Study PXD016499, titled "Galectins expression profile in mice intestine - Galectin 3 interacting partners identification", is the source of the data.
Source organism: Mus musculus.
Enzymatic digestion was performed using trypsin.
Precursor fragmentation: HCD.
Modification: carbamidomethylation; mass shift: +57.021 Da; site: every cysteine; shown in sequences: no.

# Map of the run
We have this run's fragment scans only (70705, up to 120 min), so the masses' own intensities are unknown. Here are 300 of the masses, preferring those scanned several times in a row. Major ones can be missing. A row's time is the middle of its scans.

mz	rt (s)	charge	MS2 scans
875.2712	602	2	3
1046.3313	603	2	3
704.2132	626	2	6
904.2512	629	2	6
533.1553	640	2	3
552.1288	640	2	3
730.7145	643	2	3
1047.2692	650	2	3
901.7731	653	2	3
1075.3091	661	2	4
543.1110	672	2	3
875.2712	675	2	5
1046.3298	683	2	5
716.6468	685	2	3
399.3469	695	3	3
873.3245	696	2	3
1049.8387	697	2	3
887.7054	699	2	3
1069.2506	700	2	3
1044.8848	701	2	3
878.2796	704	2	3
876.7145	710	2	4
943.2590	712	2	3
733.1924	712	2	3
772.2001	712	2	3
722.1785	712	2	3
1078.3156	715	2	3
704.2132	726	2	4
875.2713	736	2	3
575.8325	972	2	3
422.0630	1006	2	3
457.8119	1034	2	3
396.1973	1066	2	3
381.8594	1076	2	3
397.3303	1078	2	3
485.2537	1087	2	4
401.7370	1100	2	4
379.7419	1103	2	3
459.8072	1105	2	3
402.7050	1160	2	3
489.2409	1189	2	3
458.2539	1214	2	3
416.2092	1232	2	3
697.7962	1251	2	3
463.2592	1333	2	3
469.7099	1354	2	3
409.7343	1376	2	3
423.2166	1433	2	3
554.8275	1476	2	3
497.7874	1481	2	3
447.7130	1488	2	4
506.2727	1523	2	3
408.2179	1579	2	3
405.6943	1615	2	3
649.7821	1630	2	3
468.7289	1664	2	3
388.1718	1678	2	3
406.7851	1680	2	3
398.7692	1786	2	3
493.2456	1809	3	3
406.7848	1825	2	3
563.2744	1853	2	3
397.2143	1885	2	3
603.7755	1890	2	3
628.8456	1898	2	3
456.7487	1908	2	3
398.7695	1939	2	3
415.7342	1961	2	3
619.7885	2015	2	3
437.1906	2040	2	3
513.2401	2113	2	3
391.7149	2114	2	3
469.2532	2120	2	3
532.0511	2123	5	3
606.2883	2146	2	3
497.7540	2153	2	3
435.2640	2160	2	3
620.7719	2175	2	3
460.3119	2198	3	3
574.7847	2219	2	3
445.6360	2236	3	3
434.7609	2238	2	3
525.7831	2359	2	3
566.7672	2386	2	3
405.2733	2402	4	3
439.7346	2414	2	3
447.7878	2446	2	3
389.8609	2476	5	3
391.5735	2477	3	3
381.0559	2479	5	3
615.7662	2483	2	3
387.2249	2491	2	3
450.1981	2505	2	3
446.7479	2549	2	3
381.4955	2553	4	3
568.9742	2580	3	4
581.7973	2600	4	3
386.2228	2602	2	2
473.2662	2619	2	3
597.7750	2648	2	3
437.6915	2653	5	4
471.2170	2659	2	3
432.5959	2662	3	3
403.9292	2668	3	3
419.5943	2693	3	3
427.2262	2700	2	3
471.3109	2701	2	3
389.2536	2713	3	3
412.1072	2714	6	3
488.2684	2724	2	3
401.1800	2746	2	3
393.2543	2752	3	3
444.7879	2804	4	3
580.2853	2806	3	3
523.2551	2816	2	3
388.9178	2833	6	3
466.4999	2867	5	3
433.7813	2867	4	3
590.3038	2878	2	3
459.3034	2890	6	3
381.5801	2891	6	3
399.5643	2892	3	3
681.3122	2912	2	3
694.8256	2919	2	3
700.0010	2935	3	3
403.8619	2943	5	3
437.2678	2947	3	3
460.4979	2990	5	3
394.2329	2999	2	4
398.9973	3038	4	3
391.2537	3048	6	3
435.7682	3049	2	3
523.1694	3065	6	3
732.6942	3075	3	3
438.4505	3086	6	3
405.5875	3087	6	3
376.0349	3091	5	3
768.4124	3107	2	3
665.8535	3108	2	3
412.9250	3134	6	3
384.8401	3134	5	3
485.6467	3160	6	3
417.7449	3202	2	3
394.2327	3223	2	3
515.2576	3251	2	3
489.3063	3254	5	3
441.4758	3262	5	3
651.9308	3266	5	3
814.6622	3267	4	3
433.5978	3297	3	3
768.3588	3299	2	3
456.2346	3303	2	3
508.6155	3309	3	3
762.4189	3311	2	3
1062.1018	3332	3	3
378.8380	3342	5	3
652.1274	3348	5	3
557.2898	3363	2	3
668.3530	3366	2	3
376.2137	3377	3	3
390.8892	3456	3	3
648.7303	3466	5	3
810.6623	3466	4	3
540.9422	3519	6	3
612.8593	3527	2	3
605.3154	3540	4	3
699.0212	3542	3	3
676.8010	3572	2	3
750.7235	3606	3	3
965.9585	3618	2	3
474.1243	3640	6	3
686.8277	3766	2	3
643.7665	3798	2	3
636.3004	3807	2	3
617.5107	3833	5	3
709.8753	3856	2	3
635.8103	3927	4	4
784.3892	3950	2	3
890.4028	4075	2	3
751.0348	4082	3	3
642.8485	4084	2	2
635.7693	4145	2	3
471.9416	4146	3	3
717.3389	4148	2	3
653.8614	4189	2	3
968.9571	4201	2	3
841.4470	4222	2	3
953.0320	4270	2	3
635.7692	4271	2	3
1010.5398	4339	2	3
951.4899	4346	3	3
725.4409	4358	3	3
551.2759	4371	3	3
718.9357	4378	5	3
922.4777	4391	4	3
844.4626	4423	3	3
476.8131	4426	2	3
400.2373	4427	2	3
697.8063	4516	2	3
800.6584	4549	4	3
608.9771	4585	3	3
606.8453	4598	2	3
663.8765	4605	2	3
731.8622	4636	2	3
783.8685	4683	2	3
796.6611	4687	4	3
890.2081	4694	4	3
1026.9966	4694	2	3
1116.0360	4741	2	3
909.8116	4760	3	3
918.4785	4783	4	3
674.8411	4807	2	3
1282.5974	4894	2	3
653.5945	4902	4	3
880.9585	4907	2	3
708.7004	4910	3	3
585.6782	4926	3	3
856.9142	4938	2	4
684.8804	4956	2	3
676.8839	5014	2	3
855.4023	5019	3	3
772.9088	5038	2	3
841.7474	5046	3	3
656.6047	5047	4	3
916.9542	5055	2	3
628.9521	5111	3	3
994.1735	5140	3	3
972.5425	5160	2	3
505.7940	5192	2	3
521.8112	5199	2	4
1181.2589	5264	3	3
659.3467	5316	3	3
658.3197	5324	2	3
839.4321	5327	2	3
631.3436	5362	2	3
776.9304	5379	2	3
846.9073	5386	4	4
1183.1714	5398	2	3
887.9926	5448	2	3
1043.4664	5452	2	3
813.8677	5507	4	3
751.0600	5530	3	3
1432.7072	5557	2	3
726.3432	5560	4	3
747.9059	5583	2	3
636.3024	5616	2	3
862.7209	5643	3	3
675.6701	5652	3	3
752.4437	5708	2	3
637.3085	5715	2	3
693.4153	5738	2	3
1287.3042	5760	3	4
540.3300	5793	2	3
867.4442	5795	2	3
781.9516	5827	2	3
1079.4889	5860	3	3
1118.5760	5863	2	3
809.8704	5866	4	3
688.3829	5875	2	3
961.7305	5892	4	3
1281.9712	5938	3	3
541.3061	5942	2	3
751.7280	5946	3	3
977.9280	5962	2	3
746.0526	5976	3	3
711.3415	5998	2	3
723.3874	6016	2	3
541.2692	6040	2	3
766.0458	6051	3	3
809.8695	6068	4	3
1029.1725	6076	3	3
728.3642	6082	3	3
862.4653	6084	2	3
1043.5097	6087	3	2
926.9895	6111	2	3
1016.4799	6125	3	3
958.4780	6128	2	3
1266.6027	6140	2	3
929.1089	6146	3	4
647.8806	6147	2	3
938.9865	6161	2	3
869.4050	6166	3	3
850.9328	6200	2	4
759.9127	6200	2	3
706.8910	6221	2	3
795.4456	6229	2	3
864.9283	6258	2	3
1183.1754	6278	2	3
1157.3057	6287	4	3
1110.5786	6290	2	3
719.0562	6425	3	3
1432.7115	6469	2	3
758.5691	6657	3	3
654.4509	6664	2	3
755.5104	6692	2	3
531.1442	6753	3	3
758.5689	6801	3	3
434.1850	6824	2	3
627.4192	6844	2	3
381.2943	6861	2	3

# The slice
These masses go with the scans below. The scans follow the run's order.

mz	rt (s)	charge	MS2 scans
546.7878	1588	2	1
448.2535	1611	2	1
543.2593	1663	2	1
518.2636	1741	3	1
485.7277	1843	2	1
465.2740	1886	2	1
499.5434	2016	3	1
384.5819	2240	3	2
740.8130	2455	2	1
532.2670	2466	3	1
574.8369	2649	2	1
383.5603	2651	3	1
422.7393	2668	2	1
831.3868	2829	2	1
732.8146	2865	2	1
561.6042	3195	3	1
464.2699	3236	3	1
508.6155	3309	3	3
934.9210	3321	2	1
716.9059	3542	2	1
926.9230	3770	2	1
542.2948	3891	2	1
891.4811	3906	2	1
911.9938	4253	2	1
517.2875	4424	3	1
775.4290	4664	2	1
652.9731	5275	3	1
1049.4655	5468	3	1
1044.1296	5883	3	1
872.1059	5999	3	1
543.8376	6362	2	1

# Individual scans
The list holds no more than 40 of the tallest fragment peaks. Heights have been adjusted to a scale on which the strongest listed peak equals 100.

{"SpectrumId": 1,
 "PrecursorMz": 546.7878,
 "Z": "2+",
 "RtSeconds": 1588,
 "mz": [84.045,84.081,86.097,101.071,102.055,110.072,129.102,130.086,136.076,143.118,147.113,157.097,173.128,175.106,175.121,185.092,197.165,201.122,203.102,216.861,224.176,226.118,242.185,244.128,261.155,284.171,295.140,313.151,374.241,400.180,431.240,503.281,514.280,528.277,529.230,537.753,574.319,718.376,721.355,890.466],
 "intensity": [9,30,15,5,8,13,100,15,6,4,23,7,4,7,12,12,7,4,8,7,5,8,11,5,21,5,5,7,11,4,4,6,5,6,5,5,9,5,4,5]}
Interpreted peaks:
mz,ion
147.113,y1
284.171,y2
431.240,y3
718.376,y6
890.466,y8
203.102,b2
129.102,y1-H2O
130.086,y1-NH3
185.092,b2-H2O
175.106,a2
84.081,imm(K-NH3)
110.072,imm(H)
Call: TTTATSVFHK
Chance of being right: 99%
Probable co-eluting peptide: KLPSQSEM[Oxidation]M[Oxidation]AEINK, 3+, precursor 546.60. Ions: b2 242.185, y2 261.155, y3 374.241, y4 503.281, y5 574.319, y6 721.355

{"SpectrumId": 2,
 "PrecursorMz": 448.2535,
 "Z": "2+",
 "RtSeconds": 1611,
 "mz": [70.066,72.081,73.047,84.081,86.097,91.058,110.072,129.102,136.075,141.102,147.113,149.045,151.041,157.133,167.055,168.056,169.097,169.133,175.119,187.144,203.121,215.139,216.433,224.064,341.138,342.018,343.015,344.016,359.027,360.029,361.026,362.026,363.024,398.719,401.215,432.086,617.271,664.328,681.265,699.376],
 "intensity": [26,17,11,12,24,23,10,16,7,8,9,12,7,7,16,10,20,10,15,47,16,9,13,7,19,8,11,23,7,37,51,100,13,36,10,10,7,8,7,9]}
Interpreted peaks:
mz,ion
175.119,y1
401.215,y3
699.376,y6
398.719,y7^2
169.133,a2
70.066,imm(P)
72.081,imm(V)
Call: VPAVQPER
Chance of being right: 98%

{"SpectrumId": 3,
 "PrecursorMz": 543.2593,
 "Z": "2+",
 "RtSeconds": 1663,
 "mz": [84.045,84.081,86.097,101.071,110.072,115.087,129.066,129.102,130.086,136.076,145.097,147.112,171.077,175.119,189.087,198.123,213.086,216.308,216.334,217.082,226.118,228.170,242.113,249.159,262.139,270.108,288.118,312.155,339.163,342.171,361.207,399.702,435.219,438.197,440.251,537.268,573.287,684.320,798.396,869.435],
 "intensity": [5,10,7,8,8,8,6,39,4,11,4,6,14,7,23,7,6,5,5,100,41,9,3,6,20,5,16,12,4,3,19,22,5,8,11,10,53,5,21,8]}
Interpreted peaks:
mz,ion
262.139,y2
361.207,y3
573.287,y5
798.396,y7
399.702,y7^2
869.435,y8
435.219,y8^2
217.082,b2
288.118,b3
684.320,y6-NH3
342.171,y6-H2O^2
270.108,b3-H2O
189.087,a2
198.123,internal-PQ-CO
213.086,internal-PD
226.118,internal-PQ
228.170,internal-VK
312.155,internal-PDV
438.197,internal-PQPD
440.251,internal-PDVK
537.268,internal-PQPDV
84.045,imm(Q-NH3)
84.081,imm(K-NH3)
101.071,imm(Q)
Call: TDAPQPDVKD
Chance of being right: 99%

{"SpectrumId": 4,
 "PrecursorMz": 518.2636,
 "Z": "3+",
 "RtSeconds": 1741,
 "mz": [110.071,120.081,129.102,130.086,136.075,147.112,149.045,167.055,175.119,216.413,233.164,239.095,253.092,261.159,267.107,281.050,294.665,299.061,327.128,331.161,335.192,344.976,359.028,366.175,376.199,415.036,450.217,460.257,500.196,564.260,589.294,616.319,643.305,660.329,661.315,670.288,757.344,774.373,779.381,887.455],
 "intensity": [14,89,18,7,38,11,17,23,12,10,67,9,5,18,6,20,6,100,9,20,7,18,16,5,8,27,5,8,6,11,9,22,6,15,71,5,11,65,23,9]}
Interpreted peaks:
mz,ion
147.112,y1
335.192,y3
450.217,y4
564.260,y5
661.315,y6
331.161,y6^2
616.319,b5
779.381,b6
129.102,y1-H2O
130.086,y1-NH3
643.305,y6-H2O
327.128,internal-PND
366.175,internal-HEV
110.071,imm(H)
136.075,imm(Y)
Call: LHHEVYLPNDTSK
Chance of being right: 99%
Probable co-eluting peptide: FLNAENAQK, 2+, precursor 517.77. Ions: b2 261.159, y5 589.294, y6 660.329, y7 774.373, y8 887.455

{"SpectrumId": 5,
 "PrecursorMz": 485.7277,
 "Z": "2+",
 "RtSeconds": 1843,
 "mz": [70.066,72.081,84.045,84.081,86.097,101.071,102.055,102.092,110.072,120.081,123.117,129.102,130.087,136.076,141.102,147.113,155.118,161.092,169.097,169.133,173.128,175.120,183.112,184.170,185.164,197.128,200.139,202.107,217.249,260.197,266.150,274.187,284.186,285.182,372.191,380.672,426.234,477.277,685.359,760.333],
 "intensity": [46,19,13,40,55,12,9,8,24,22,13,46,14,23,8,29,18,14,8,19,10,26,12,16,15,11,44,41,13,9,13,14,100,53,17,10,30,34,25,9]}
Interpreted peaks:
mz,ion
161.092,y2
426.234,y5
70.066,imm(P)
84.045,imm(E-H2O)
101.071,imm(Q)
102.055,imm(E)
Call: SEQAEPPAAA
Chance of being right: 50%
Close rivals: other (confidence 50%)

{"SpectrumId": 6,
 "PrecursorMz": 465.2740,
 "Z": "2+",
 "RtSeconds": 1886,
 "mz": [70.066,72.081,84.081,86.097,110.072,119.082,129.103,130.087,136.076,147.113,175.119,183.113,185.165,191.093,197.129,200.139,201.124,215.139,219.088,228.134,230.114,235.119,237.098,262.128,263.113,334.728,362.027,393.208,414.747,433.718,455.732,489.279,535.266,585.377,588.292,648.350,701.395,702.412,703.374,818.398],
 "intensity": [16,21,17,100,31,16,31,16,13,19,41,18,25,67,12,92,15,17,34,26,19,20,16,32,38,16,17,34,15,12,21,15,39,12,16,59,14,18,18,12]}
Interpreted peaks:
mz,ion
147.113,y1
702.412,y6
228.134,b2
129.103,y1-H2O
130.087,y1-NH3
200.139,a2
72.081,imm(V)
84.081,imm(K-NH3)
86.097,imm(L/I)
Call: NIVLQTNK
Chance of being right: 85%
Close rivals: other (confidence 15%)

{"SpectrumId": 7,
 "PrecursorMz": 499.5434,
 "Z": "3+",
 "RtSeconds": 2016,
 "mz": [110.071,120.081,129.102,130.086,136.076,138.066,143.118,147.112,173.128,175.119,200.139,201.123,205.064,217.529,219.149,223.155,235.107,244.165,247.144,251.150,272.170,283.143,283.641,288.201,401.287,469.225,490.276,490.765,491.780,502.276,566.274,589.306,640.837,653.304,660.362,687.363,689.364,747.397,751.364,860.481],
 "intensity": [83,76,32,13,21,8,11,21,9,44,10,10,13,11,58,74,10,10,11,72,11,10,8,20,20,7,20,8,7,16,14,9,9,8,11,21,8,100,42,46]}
Interpreted peaks:
mz,ion
175.119,y1
469.225,y3
566.274,y4
283.641,y4^2
653.304,y5
502.276,y4-CH4SO
589.306,y5-CH4SO
110.071,imm(H)
120.081,imm(F)
Call: EEM[Oxidation]DHSVSPFM[Oxidation]R
Chance of being right: 90%
Probable co-eluting peptide: HLSSGDLLR, 2+, precursor 499.27. Ions: b2 251.150, y2 288.201, y3 401.287, y6 660.362, y7 747.397, y8 860.481

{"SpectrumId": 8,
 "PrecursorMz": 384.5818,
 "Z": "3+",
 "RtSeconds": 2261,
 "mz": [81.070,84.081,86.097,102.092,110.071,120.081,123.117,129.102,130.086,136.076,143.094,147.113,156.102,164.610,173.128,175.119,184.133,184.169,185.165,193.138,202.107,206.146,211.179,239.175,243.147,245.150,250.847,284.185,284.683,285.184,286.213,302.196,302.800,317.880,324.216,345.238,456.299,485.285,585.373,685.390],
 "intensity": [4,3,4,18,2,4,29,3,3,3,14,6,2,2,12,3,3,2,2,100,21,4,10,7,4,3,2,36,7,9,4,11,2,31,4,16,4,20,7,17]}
Interpreted peaks: none
Call: no peptide assigned

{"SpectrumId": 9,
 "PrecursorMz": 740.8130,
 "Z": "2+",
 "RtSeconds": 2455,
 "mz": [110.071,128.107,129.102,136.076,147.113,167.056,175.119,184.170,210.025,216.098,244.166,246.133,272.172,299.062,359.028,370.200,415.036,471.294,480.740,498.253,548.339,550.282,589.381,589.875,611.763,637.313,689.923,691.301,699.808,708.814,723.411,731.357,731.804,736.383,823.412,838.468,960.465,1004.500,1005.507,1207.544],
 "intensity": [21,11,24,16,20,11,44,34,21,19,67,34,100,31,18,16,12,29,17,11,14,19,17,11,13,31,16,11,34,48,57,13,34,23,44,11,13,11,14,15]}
Against scan 7, the neutral mass is about 16.00 Da lighter. Shared peaks include that scan's y1. Shifted by that mass: scan 7's y4 to 550.282, y5 to 637.313.
Interpreted peaks:
mz,ion
175.119,y1
550.282,y4
637.313,y5
736.383,y6
823.412,y7
960.465,y8
480.740,y8^2
611.763,y10^2
708.814,prec-CH4SO^2
731.804,prec-H2O^2
110.071,imm(H)
Call: EEM[Oxidation]DHSVSPFMR
Chance of being right: 99%

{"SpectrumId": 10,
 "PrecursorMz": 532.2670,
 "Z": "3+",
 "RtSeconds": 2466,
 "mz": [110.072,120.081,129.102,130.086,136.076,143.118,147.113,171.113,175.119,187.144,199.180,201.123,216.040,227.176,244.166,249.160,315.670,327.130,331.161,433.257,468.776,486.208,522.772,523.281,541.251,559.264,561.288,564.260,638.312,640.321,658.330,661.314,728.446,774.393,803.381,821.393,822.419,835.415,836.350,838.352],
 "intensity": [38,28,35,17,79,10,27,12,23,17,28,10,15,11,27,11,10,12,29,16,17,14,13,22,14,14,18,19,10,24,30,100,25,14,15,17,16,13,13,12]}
Compared with scan 4, the neutral mass is about 42.01 Da heavier. The peaks in common include that scan's y1, y5, y6 and y6^2. Moved by the same mass: scan 4's b5 to 658.330, b6 to 821.393.
Interpreted peaks:
mz,ion
147.113,y1
564.260,y5
661.314,y6
331.161,y6^2
774.393,y7
559.264,b4
658.330,b5
821.393,b6
129.102,y1-H2O
130.086,y1-NH3
541.251,b4-H2O
640.321,b5-H2O
803.381,b6-H2O
327.130,internal-PND
110.072,imm(H)
136.076,imm(Y)
Call: [Acetyl]-LHHEVYLPNDTSK
Chance of being right: 80%
Close rivals: other (confidence 20%)

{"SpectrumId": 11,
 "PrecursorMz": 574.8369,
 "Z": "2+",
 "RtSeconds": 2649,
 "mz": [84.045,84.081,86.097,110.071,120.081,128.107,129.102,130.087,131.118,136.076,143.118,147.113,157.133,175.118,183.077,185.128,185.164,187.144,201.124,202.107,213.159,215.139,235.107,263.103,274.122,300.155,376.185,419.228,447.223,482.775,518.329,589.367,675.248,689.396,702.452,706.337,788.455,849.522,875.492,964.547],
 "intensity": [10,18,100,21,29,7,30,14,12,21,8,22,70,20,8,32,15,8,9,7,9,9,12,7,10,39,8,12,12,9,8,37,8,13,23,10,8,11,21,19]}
Interpreted peaks:
mz,ion
147.113,y1
518.329,y5
589.367,y6
702.452,y7
849.522,y8
964.547,y9
482.775,y9^2
185.128,b2
300.155,b3
447.223,b4
129.102,y1-H2O
130.087,y1-NH3
157.133,a2
419.228,a4
235.107,internal-DF-CO
263.103,internal-DF
376.185,internal-LDF
84.081,imm(K-NH3)
86.097,imm(L/I)
120.081,imm(F)
Call: ALDFIASKGVK
Chance of being right: 99%

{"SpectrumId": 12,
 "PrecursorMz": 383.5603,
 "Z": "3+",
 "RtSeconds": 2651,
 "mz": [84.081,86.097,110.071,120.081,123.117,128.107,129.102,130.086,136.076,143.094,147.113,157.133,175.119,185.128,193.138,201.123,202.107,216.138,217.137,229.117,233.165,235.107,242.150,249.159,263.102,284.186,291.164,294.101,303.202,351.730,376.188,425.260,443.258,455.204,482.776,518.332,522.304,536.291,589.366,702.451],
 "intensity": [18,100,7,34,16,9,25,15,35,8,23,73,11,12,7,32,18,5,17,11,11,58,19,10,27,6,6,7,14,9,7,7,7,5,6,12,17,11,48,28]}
Same neutral mass as scan 11, in a different charge state and at about the same time. Recurring here: that scan's b2, y1, y5, y6, y7 and y9^2.
Interpreted peaks:
mz,ion
147.113,y1
303.202,y3
518.332,y5
589.366,y6
702.451,y7
351.730,y7^2
425.260,y8^2
482.776,y9^2
185.128,b2
129.102,y1-H2O
130.086,y1-NH3
157.133,a2
201.123,internal-LD-CO
229.117,internal-LD
235.107,internal-DF-CO
263.102,internal-DF
376.188,internal-LDF
84.081,imm(K-NH3)
86.097,imm(L/I)
120.081,imm(F)
Call: ALDFIASKGVK
Chance of being right: 99%

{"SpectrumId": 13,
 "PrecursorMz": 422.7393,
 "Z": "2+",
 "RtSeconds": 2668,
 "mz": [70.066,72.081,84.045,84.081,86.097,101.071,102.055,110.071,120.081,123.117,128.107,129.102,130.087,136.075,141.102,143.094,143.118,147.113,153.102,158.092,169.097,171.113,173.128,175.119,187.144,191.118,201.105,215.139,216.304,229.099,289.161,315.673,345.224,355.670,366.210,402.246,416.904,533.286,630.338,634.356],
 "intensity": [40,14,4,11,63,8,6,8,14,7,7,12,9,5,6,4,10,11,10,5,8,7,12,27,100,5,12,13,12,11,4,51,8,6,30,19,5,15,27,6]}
Interpreted peaks:
mz,ion
175.119,y1
289.161,y2
402.246,y3
533.286,y4
630.338,y5
315.673,y5^2
215.139,b2
158.092,y1-NH3
187.144,a2
201.105,internal-PM-CO
229.099,internal-PM
70.066,imm(P)
86.097,imm(L/I)
Call: TLPMINR
Chance of being right: 99%

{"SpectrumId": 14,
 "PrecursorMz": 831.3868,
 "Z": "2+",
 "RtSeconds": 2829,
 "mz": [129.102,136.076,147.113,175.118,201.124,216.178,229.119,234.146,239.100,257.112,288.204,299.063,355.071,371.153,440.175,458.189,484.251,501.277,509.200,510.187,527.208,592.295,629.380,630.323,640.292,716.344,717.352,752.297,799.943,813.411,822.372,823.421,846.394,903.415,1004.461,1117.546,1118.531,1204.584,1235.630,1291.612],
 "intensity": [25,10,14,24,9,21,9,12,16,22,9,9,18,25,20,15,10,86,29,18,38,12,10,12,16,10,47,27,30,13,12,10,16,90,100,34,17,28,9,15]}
Interpreted peaks:
mz,ion
175.118,y1
501.277,y4
630.323,y5
717.352,y6
846.394,y7
903.415,y8
1004.461,y9
1117.546,y10
1204.584,y11
1291.612,y12
257.112,b2
371.153,b3
458.189,b4
484.251,y4-NH3
239.100,b2-H2O
440.175,b4-H2O
527.208,b5-H2O
640.292,b6-H2O
229.119,a2
822.372,prec-H2O^2
201.124,internal-SL
Call: [Acetyl]-VDNSSLTGESEPQTR
Chance of being right: 90%

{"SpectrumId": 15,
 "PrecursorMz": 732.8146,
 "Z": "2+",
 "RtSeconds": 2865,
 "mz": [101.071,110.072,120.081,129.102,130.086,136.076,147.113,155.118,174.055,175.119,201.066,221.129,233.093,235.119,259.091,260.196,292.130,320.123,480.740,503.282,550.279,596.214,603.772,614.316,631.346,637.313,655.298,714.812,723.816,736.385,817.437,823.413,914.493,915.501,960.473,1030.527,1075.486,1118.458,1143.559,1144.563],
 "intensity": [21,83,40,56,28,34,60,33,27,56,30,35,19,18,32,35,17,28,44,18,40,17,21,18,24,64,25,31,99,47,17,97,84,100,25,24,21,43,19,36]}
Against scan 9, the neutral mass is about 16.00 Da lighter. Recurring here: scan 9's y1, y4, y5, y6, y7, y8 and y8^2. Shifted by that mass, divided by the ion's charge: scan 9's y10^2 to 603.772.
Interpreted peaks:
mz,ion
175.119,y1
550.279,y4
637.313,y5
736.385,y6
823.413,y7
960.473,y8
480.740,y8^2
603.772,y10^2
259.091,b2
723.816,prec-H2O^2
110.072,imm(H)
120.081,imm(F)
Call: EEMDHSVSPFMR
Chance of being right: 99%

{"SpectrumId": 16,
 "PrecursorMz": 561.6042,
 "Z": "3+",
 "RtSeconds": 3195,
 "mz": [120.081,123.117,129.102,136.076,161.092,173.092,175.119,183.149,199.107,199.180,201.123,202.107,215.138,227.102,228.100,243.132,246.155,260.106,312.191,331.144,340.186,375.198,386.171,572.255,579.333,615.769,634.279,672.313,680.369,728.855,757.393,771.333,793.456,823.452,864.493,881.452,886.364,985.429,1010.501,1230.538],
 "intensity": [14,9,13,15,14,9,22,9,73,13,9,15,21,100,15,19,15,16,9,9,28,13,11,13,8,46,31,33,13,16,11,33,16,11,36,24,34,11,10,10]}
Interpreted peaks:
mz,ion
175.119,y1
246.155,y2
375.198,y3
634.279,y6
771.333,y7
386.171,y7^2
886.364,y8
985.429,y9
572.255,y11^2
1230.538,y12
615.769,y12^2
672.313,y13^2
728.855,y14^2
227.102,b2
340.186,b3
199.107,a2
312.191,a3
201.123,internal-LS
Call: [Delta:H(2)C(2)]-EALLSSAVDHGSDEAR
Chance of being right: 90%

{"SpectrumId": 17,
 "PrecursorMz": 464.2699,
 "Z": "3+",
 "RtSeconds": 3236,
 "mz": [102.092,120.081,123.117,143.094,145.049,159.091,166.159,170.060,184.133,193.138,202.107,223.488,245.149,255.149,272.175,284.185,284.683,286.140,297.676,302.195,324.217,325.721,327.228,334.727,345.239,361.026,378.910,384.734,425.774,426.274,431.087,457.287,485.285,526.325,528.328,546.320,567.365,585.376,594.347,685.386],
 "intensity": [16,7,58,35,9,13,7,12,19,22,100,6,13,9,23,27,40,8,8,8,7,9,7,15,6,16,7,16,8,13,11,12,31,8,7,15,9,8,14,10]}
Interpreted peaks:
mz,ion
272.175,y2
457.287,y4
594.347,y5
297.676,y5^2
546.320,y10^2
159.091,imm(W)
Call: WIGLDLVHGKPR
Chance of being right: 90%

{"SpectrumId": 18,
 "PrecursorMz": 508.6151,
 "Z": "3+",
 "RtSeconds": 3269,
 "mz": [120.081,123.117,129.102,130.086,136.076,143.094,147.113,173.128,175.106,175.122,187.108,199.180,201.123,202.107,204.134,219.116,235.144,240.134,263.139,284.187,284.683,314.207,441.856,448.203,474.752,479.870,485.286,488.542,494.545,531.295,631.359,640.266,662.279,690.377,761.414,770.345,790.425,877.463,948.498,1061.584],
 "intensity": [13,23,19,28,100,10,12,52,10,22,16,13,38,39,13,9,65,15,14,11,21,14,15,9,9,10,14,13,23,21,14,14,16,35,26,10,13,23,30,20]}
Interpreted peaks:
mz,ion
147.113,y1
204.134,y2
448.203,y4
790.425,y7
877.463,y8
948.498,y9
474.752,y9^2
1061.584,y10
531.295,y10^2
631.359,y12^2
263.139,b2
129.102,y1-H2O
130.086,y1-NH3
187.108,y2-NH3
235.144,a2
173.128,internal-SI-CO
201.123,internal-SI
314.207,internal-SIL
136.076,imm(Y)
Call: VYSILASTLKDEGK
Chance of being right: 99%

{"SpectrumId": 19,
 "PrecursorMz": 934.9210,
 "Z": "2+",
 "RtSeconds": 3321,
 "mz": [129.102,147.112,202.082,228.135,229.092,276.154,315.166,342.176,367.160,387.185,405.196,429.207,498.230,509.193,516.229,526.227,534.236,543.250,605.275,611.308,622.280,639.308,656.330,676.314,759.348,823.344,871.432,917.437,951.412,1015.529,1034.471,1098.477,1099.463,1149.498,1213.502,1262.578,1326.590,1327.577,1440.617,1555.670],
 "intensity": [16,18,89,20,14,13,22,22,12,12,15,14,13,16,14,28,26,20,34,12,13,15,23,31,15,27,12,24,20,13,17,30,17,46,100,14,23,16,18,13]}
Interpreted peaks:
mz,ion
147.112,y1
276.154,y2
405.196,y3
534.236,y4
605.275,y5
676.314,y6
823.344,y7
951.412,y8
1098.477,y9
1213.502,y10
1326.590,y11
1440.617,y12
202.082,b2
315.166,b3
429.207,b4
543.250,b5
656.330,b6
129.102,y1-H2O
387.185,y3-H2O
516.229,y4-H2O
759.348,y7-CH4SO
1034.471,y9-CH4SO
1149.498,y10-CH4SO
1262.578,y11-CH4SO
526.227,b5-NH3
639.308,b6-NH3
228.135,internal-NL
229.092,internal-NN
342.176,internal-NLN
Call: SNLNNIDFQM[Oxidation]AAEEEK
Chance of being right: 99%

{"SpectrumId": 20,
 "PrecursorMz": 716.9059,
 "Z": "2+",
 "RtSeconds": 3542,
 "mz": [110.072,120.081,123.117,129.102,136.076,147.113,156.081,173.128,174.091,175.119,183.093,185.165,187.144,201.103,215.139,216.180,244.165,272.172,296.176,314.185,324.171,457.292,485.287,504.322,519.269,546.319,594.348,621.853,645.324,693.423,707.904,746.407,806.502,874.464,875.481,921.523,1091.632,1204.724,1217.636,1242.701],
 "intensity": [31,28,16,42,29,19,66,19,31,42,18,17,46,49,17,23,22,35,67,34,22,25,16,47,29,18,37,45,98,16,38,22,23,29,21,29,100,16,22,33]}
Relative to scan 17, this peptide measures about 42.01 Da heavier. Recurring here: that scan's y2, y4, y5 and y10^2.
Interpreted peaks:
mz,ion
175.119,y1
272.172,y2
457.292,y4
594.348,y5
693.423,y6
806.502,y7
921.523,y8
1091.632,y10
546.319,y10^2
1204.724,y11
324.171,b2-H2O
201.103,a1
314.185,a2
707.904,prec-H2O^2
110.072,imm(H)
Call: [Acetyl]-WIGLDLVHGKPR
Chance of being right: 90%

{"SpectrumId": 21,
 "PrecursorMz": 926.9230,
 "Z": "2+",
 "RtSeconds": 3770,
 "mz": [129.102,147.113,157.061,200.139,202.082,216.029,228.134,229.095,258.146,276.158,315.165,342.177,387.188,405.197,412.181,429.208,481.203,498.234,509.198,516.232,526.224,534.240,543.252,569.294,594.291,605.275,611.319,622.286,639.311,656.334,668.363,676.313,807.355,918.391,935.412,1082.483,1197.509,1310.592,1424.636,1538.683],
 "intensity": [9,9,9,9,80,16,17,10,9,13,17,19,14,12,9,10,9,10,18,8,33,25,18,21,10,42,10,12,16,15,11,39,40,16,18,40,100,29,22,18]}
Compared with scan 19, this peptide measures about 16.00 Da lighter. Recurring here: scan 19's b5, b6, y1, y2, y3, y4, y5 and y6. Moved by the same mass: that scan's y7 to 807.355, y8 to 935.412, y9 to 1082.483, y10 to 1197.509, y11 to 1310.592.
Interpreted peaks:
mz,ion
147.113,y1
276.158,y2
405.197,y3
534.240,y4
605.275,y5
676.313,y6
807.355,y7
935.412,y8
1082.483,y9
1197.509,y10
1310.592,y11
1424.636,y12
1538.683,y13
202.082,b2
315.165,b3
429.208,b4
543.252,b5
656.334,b6
129.102,y1-H2O
258.146,y2-H2O
387.188,y3-H2O
516.232,y4-H2O
918.391,y8-NH3
412.181,b4-NH3
526.224,b5-NH3
639.311,b6-NH3
200.139,internal-NL-CO
228.134,internal-NL
229.095,internal-NN
342.177,internal-NLN
Call: SNLNNIDFQMAAEEEK
Chance of being right: 99%

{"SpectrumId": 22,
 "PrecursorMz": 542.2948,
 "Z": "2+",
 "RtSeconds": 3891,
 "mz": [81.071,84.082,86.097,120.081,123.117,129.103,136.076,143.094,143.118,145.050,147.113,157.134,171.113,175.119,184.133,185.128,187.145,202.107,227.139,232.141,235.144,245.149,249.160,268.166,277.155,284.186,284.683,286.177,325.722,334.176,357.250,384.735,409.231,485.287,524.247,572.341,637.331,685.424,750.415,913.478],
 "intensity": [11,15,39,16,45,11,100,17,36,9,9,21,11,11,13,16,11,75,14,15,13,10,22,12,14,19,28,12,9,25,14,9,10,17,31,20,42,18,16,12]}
Interpreted peaks:
mz,ion
175.119,y1
232.141,y2
524.247,y4
637.331,y5
750.415,y6
913.478,y7
171.113,b2
334.176,b3
143.118,a2
86.097,imm(L/I)
136.076,imm(Y)
Call: GIYLLYEGR
Chance of being right: 99%
Probable co-eluting peptide: ALTLIAGSPLK, 2+, precursor 542.34. Ions: y1 147.113, b2 185.128, b3 286.177, y3 357.250, y6 572.341, y7 685.424

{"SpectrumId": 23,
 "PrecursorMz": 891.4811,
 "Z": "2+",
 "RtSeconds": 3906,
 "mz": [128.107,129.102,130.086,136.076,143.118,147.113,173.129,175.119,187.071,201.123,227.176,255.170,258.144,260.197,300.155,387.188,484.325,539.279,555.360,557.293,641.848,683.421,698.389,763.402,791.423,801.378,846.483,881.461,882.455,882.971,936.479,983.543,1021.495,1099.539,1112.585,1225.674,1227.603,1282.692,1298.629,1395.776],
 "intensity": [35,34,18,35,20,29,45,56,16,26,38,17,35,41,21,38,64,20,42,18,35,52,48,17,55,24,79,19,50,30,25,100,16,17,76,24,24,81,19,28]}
Interpreted peaks:
mz,ion
175.119,y1
484.325,y4
555.360,y5
683.421,y6
846.483,y7
983.543,y8
1112.585,y9
1225.674,y10
1282.692,y11
641.848,y11^2
1395.776,y12
698.389,y12^2
791.423,y14^2
201.123,b2
258.144,b3
387.188,b4
557.293,b6
936.479,b9
1099.539,b10
1227.603,b11
1298.629,b12
539.279,b6-H2O
173.129,a2
882.971,prec-NH3^2
187.071,internal-GE
300.155,internal-LGE
136.076,imm(Y)
Call: SLGELGLEHYQAPLVR
Chance of being right: 99%

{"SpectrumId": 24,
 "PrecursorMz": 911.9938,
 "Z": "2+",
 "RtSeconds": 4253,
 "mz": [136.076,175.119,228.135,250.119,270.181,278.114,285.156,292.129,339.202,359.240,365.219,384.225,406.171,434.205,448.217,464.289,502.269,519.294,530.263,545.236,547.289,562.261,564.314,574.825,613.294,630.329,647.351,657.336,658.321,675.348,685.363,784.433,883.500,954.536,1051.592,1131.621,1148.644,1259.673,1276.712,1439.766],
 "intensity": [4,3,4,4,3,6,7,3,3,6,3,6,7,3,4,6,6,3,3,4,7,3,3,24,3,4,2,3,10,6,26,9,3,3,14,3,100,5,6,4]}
Interpreted peaks:
mz,ion
175.119,y1
359.240,y3
685.363,y7
784.433,y8
883.500,y9
954.536,y10
1051.592,y11
1148.644,y12
574.825,y12^2
1276.712,y13
1439.766,y14
270.181,b3
384.225,b4
547.289,b5
675.348,b6
1131.621,y12-NH3
1259.673,y13-NH3
530.263,b5-NH3
657.336,b6-H2O
658.321,b6-NH3
519.294,a5
647.351,a6
228.135,internal-IN
250.119,internal-NY-CO
278.114,internal-NY
285.156,internal-GIN
292.129,internal-YQ
365.219,internal-PPAV
406.171,internal-NYQ
448.217,internal-GINY
464.289,internal-PPAVV
136.076,imm(Y)
Call: VGINYQPPAVVPGGDLAR
Chance of being right: 99%

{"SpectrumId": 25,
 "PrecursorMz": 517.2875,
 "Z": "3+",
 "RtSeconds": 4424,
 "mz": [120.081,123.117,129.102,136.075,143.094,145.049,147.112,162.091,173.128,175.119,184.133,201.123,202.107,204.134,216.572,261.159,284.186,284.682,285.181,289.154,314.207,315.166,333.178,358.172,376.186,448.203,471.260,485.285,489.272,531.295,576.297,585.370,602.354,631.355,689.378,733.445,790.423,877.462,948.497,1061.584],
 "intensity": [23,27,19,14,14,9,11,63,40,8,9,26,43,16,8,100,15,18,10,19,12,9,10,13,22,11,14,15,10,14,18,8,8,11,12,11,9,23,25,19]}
Relative to scan 18, the neutral mass is about 26.02 Da heavier. The peaks in common include scan 18's y2, y4, y7, y8, y9, y10, y10^2 and y12^2. Shifted by that mass: that scan's b2 to 289.154.
Interpreted peaks:
mz,ion
147.112,y1
204.134,y2
333.178,y3
448.203,y4
576.297,y5
689.378,y6
790.423,y7
877.462,y8
948.497,y9
1061.584,y10
531.295,y10^2
631.355,y12^2
289.154,b2
376.186,b3
489.272,b4
602.354,b5
129.102,y1-H2O
315.166,y3-H2O
358.172,b3-H2O
471.260,b4-H2O
261.159,a2
173.128,internal-SI-CO
201.123,internal-SI
314.207,internal-SIL
136.075,imm(Y)
Call: [Delta:H(2)C(2)]-VYSILASTLKDEGK
Chance of being right: 85%
Close rivals: other (confidence 15%)

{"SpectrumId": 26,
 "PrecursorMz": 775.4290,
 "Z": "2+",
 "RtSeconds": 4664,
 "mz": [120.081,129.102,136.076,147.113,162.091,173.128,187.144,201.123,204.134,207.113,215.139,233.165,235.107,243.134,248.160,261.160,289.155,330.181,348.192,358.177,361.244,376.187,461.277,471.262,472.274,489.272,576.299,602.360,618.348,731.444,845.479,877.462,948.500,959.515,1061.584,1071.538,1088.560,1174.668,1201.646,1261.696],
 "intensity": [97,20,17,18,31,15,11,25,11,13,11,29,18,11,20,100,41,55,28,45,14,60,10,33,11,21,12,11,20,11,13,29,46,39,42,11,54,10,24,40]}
The same neutral mass as scan 25, in a different charge state, but 4 min later. Shared peaks include scan 25's b4, b5, y1, y2, y5, y8, y9 and y10.
Interpreted peaks:
mz,ion
147.113,y1
204.134,y2
576.299,y5
877.462,y8
948.500,y9
1061.584,y10
1174.668,y11
1261.696,y12
289.155,b2
376.187,b3
489.272,b4
602.360,b5
129.102,y1-H2O
358.177,b3-H2O
471.262,b4-H2O
261.160,a2
348.192,a3
461.277,a4
173.128,internal-SI-CO
187.144,internal-TL-CO
201.123,internal-SI
215.139,internal-TL
136.076,imm(Y)
Call: [Delta:H(2)C(2)]-VYSILASTLKDEGK
Chance of being right: 75%
Close rivals: other (confidence 25%)

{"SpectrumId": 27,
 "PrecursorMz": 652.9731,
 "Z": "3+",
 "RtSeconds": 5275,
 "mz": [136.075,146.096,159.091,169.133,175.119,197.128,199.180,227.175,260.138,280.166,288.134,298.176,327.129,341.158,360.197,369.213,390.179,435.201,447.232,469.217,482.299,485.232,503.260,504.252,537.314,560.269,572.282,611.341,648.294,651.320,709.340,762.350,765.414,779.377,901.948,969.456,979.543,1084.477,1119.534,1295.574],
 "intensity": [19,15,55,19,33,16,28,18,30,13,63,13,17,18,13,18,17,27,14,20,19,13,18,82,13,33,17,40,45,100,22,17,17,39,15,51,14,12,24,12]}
Interpreted peaks:
mz,ion
175.119,y1
572.282,y4
709.340,y5
969.456,y7
485.232,y7^2
1084.477,y8
1295.574,y10
648.294,y10^2
288.134,b2
435.201,b3
146.096,a1
260.138,a2
327.129,internal-PND
469.217,internal-PYHA
136.075,imm(Y)
Call: [Delta:H(2)C(2)]-FNFLNPNDPYHAYYR
Chance of being right: 85%
Close rivals: other (confidence 15%)

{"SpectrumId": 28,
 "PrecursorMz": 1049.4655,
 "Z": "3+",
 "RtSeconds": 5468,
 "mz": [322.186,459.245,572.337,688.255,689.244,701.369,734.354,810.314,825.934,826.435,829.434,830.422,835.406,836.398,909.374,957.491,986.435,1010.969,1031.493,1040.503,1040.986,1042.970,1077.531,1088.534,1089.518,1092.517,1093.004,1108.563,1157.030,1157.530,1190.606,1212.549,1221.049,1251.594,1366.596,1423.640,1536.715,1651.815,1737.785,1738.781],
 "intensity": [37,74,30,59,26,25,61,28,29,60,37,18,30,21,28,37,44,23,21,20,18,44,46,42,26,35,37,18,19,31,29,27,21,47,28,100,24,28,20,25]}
Interpreted peaks:
mz,ion
322.186,y2
459.245,y3
572.337,y4
701.369,y5
829.434,y6
957.491,y7
1088.534,y8
1251.594,y9
1366.596,y10
1423.640,y11
1536.715,y12
1737.785,y14
986.435,y16^2
1042.970,y17^2
1092.517,y18^2
1157.030,y19^2
1221.049,y20^2
1212.549,y20-NH3^2
688.255,b6-H2O
689.244,b6-NH3
1157.530,b10-H2O
1738.781,y14 M+1
Call: EAEDNFQEVLSM[Oxidation]SNLGDYMQQEIHFR
Chance of being right: 99%

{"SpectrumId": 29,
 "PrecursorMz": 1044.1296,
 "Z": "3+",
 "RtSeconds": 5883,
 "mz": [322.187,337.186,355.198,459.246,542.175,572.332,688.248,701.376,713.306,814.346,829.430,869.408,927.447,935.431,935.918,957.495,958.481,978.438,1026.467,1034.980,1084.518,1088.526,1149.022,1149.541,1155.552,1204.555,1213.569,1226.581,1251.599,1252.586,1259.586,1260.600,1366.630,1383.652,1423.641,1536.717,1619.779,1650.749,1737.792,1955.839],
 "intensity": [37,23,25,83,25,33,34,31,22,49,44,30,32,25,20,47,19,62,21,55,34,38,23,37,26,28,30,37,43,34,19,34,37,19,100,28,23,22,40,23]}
Against scan 28, this peptide measures about 16.01 Da lighter. The peaks in common include that scan's y5, y6, y7, y8, y9, y11, y12 and y14. Moved by the same mass, divided by the ion's charge: that scan's y16^2 to 978.438, y17^2 to 1034.980, y18^2 to 1084.518, y19^2 to 1149.022.
Interpreted peaks:
mz,ion
322.187,y2
459.246,y3
572.332,y4
701.376,y5
829.430,y6
957.495,y7
1088.526,y8
1251.599,y9
1366.630,y10
1423.641,y11
1536.717,y12
1650.749,y13
1737.792,y14
869.408,y14^2
1955.839,y16
978.438,y16^2
1034.980,y17^2
1084.518,y18^2
1149.022,y19^2
1026.467,y17-NH3^2
1204.555,y20-NH3^2
542.175,b5-NH3
688.248,b6-H2O
Call: EAEDNFQEVLSMSNLGDYMQQEIHFR
Chance of being right: 99%
Probable co-eluting peptide: LFCSGTVSSATFLESCGVADLITTCYGGR, 3+, precursor 1043.81. Ions: y6 713.306, y7 814.346, y10 1155.552, y11 1226.581

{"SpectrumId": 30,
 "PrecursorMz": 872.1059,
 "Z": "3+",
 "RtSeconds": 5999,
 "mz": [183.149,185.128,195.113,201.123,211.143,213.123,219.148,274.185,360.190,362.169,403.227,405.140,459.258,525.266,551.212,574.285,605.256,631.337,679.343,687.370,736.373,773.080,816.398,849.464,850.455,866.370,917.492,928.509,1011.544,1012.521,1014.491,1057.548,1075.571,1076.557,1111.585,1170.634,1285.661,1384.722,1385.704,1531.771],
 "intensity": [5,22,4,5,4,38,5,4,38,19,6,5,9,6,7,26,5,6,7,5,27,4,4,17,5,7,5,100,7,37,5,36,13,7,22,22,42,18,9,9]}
Interpreted peaks:
mz,ion
679.343,y5
736.373,y6
849.464,y7
1012.521,y8
1111.585,y9
201.123,b2
605.256,b5
866.370,b7
525.266,internal-PALEN
Call: SIM[Oxidation]EQFNPALENLVYLGNNYLR
Chance of being right: 90%

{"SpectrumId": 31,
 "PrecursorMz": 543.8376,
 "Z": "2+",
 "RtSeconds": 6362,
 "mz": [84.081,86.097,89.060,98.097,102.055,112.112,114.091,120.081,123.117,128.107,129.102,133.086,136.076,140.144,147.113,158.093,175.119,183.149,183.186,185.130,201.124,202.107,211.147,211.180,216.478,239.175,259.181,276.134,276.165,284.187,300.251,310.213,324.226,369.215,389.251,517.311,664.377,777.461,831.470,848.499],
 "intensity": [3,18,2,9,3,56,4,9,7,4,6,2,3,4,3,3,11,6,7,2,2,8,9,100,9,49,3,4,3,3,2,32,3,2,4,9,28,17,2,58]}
Interpreted peaks:
mz,ion
175.119,y1
276.165,y2
389.251,y3
517.311,y4
664.377,y5
777.461,y6
848.499,y7
239.175,b2
310.213,b3
158.093,y1-NH3
831.470,y7-NH3
98.097,a1
211.180,a2
185.130,internal-LA
276.134,internal-FQ
86.097,imm(L/I)
120.081,imm(F)
Call: [Delta:H(2)C(2)]-VLALFQLTR
Chance of being right: 80%
Close rivals: other (confidence 20%)

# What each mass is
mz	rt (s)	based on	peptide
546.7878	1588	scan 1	TTTATSVFHK
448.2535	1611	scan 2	VPAVQPER
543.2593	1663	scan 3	TDAPQPDVKD
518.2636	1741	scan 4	LHHEVYLPNDTSK
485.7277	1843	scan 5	SEQAEPPAAA (only a guess)
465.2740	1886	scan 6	NIVLQTNK
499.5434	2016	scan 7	EEM[Oxidation]DHSVSPFM[Oxidation]R
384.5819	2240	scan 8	unknown
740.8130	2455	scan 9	EEM[Oxidation]DHSVSPFMR
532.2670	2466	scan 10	[Acetyl]-LHHEVYLPNDTSK (uncertain)
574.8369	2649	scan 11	ALDFIASKGVK
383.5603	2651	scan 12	ALDFIASKGVK
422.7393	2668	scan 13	TLPMINR
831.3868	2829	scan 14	[Acetyl]-VDNSSLTGESEPQTR
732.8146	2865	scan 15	EEMDHSVSPFMR
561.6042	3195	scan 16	[Delta:H(2)C(2)]-EALLSSAVDHGSDEAR
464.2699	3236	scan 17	WIGLDLVHGKPR
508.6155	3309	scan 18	VYSILASTLKDEGK
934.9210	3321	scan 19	SNLNNIDFQM[Oxidation]AAEEEK
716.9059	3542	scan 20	[Acetyl]-WIGLDLVHGKPR
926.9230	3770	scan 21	SNLNNIDFQMAAEEEK
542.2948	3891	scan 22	GIYLLYEGR
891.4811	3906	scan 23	SLGELGLEHYQAPLVR
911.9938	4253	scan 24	VGINYQPPAVVPGGDLAR
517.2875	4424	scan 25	[Delta:H(2)C(2)]-VYSILASTLKDEGK
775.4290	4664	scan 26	[Delta:H(2)C(2)]-VYSILASTLKDEGK (uncertain)
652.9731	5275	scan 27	[Delta:H(2)C(2)]-FNFLNPNDPYHAYYR
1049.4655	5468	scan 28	EAEDNFQEVLSM[Oxidation]SNLGDYMQQEIHFR
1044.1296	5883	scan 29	EAEDNFQEVLSMSNLGDYMQQEIHFR
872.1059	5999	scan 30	SIM[Oxidation]EQFNPALENLVYLGNNYLR
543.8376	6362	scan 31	[Delta:H(2)C(2)]-VLALFQLTR (uncertain)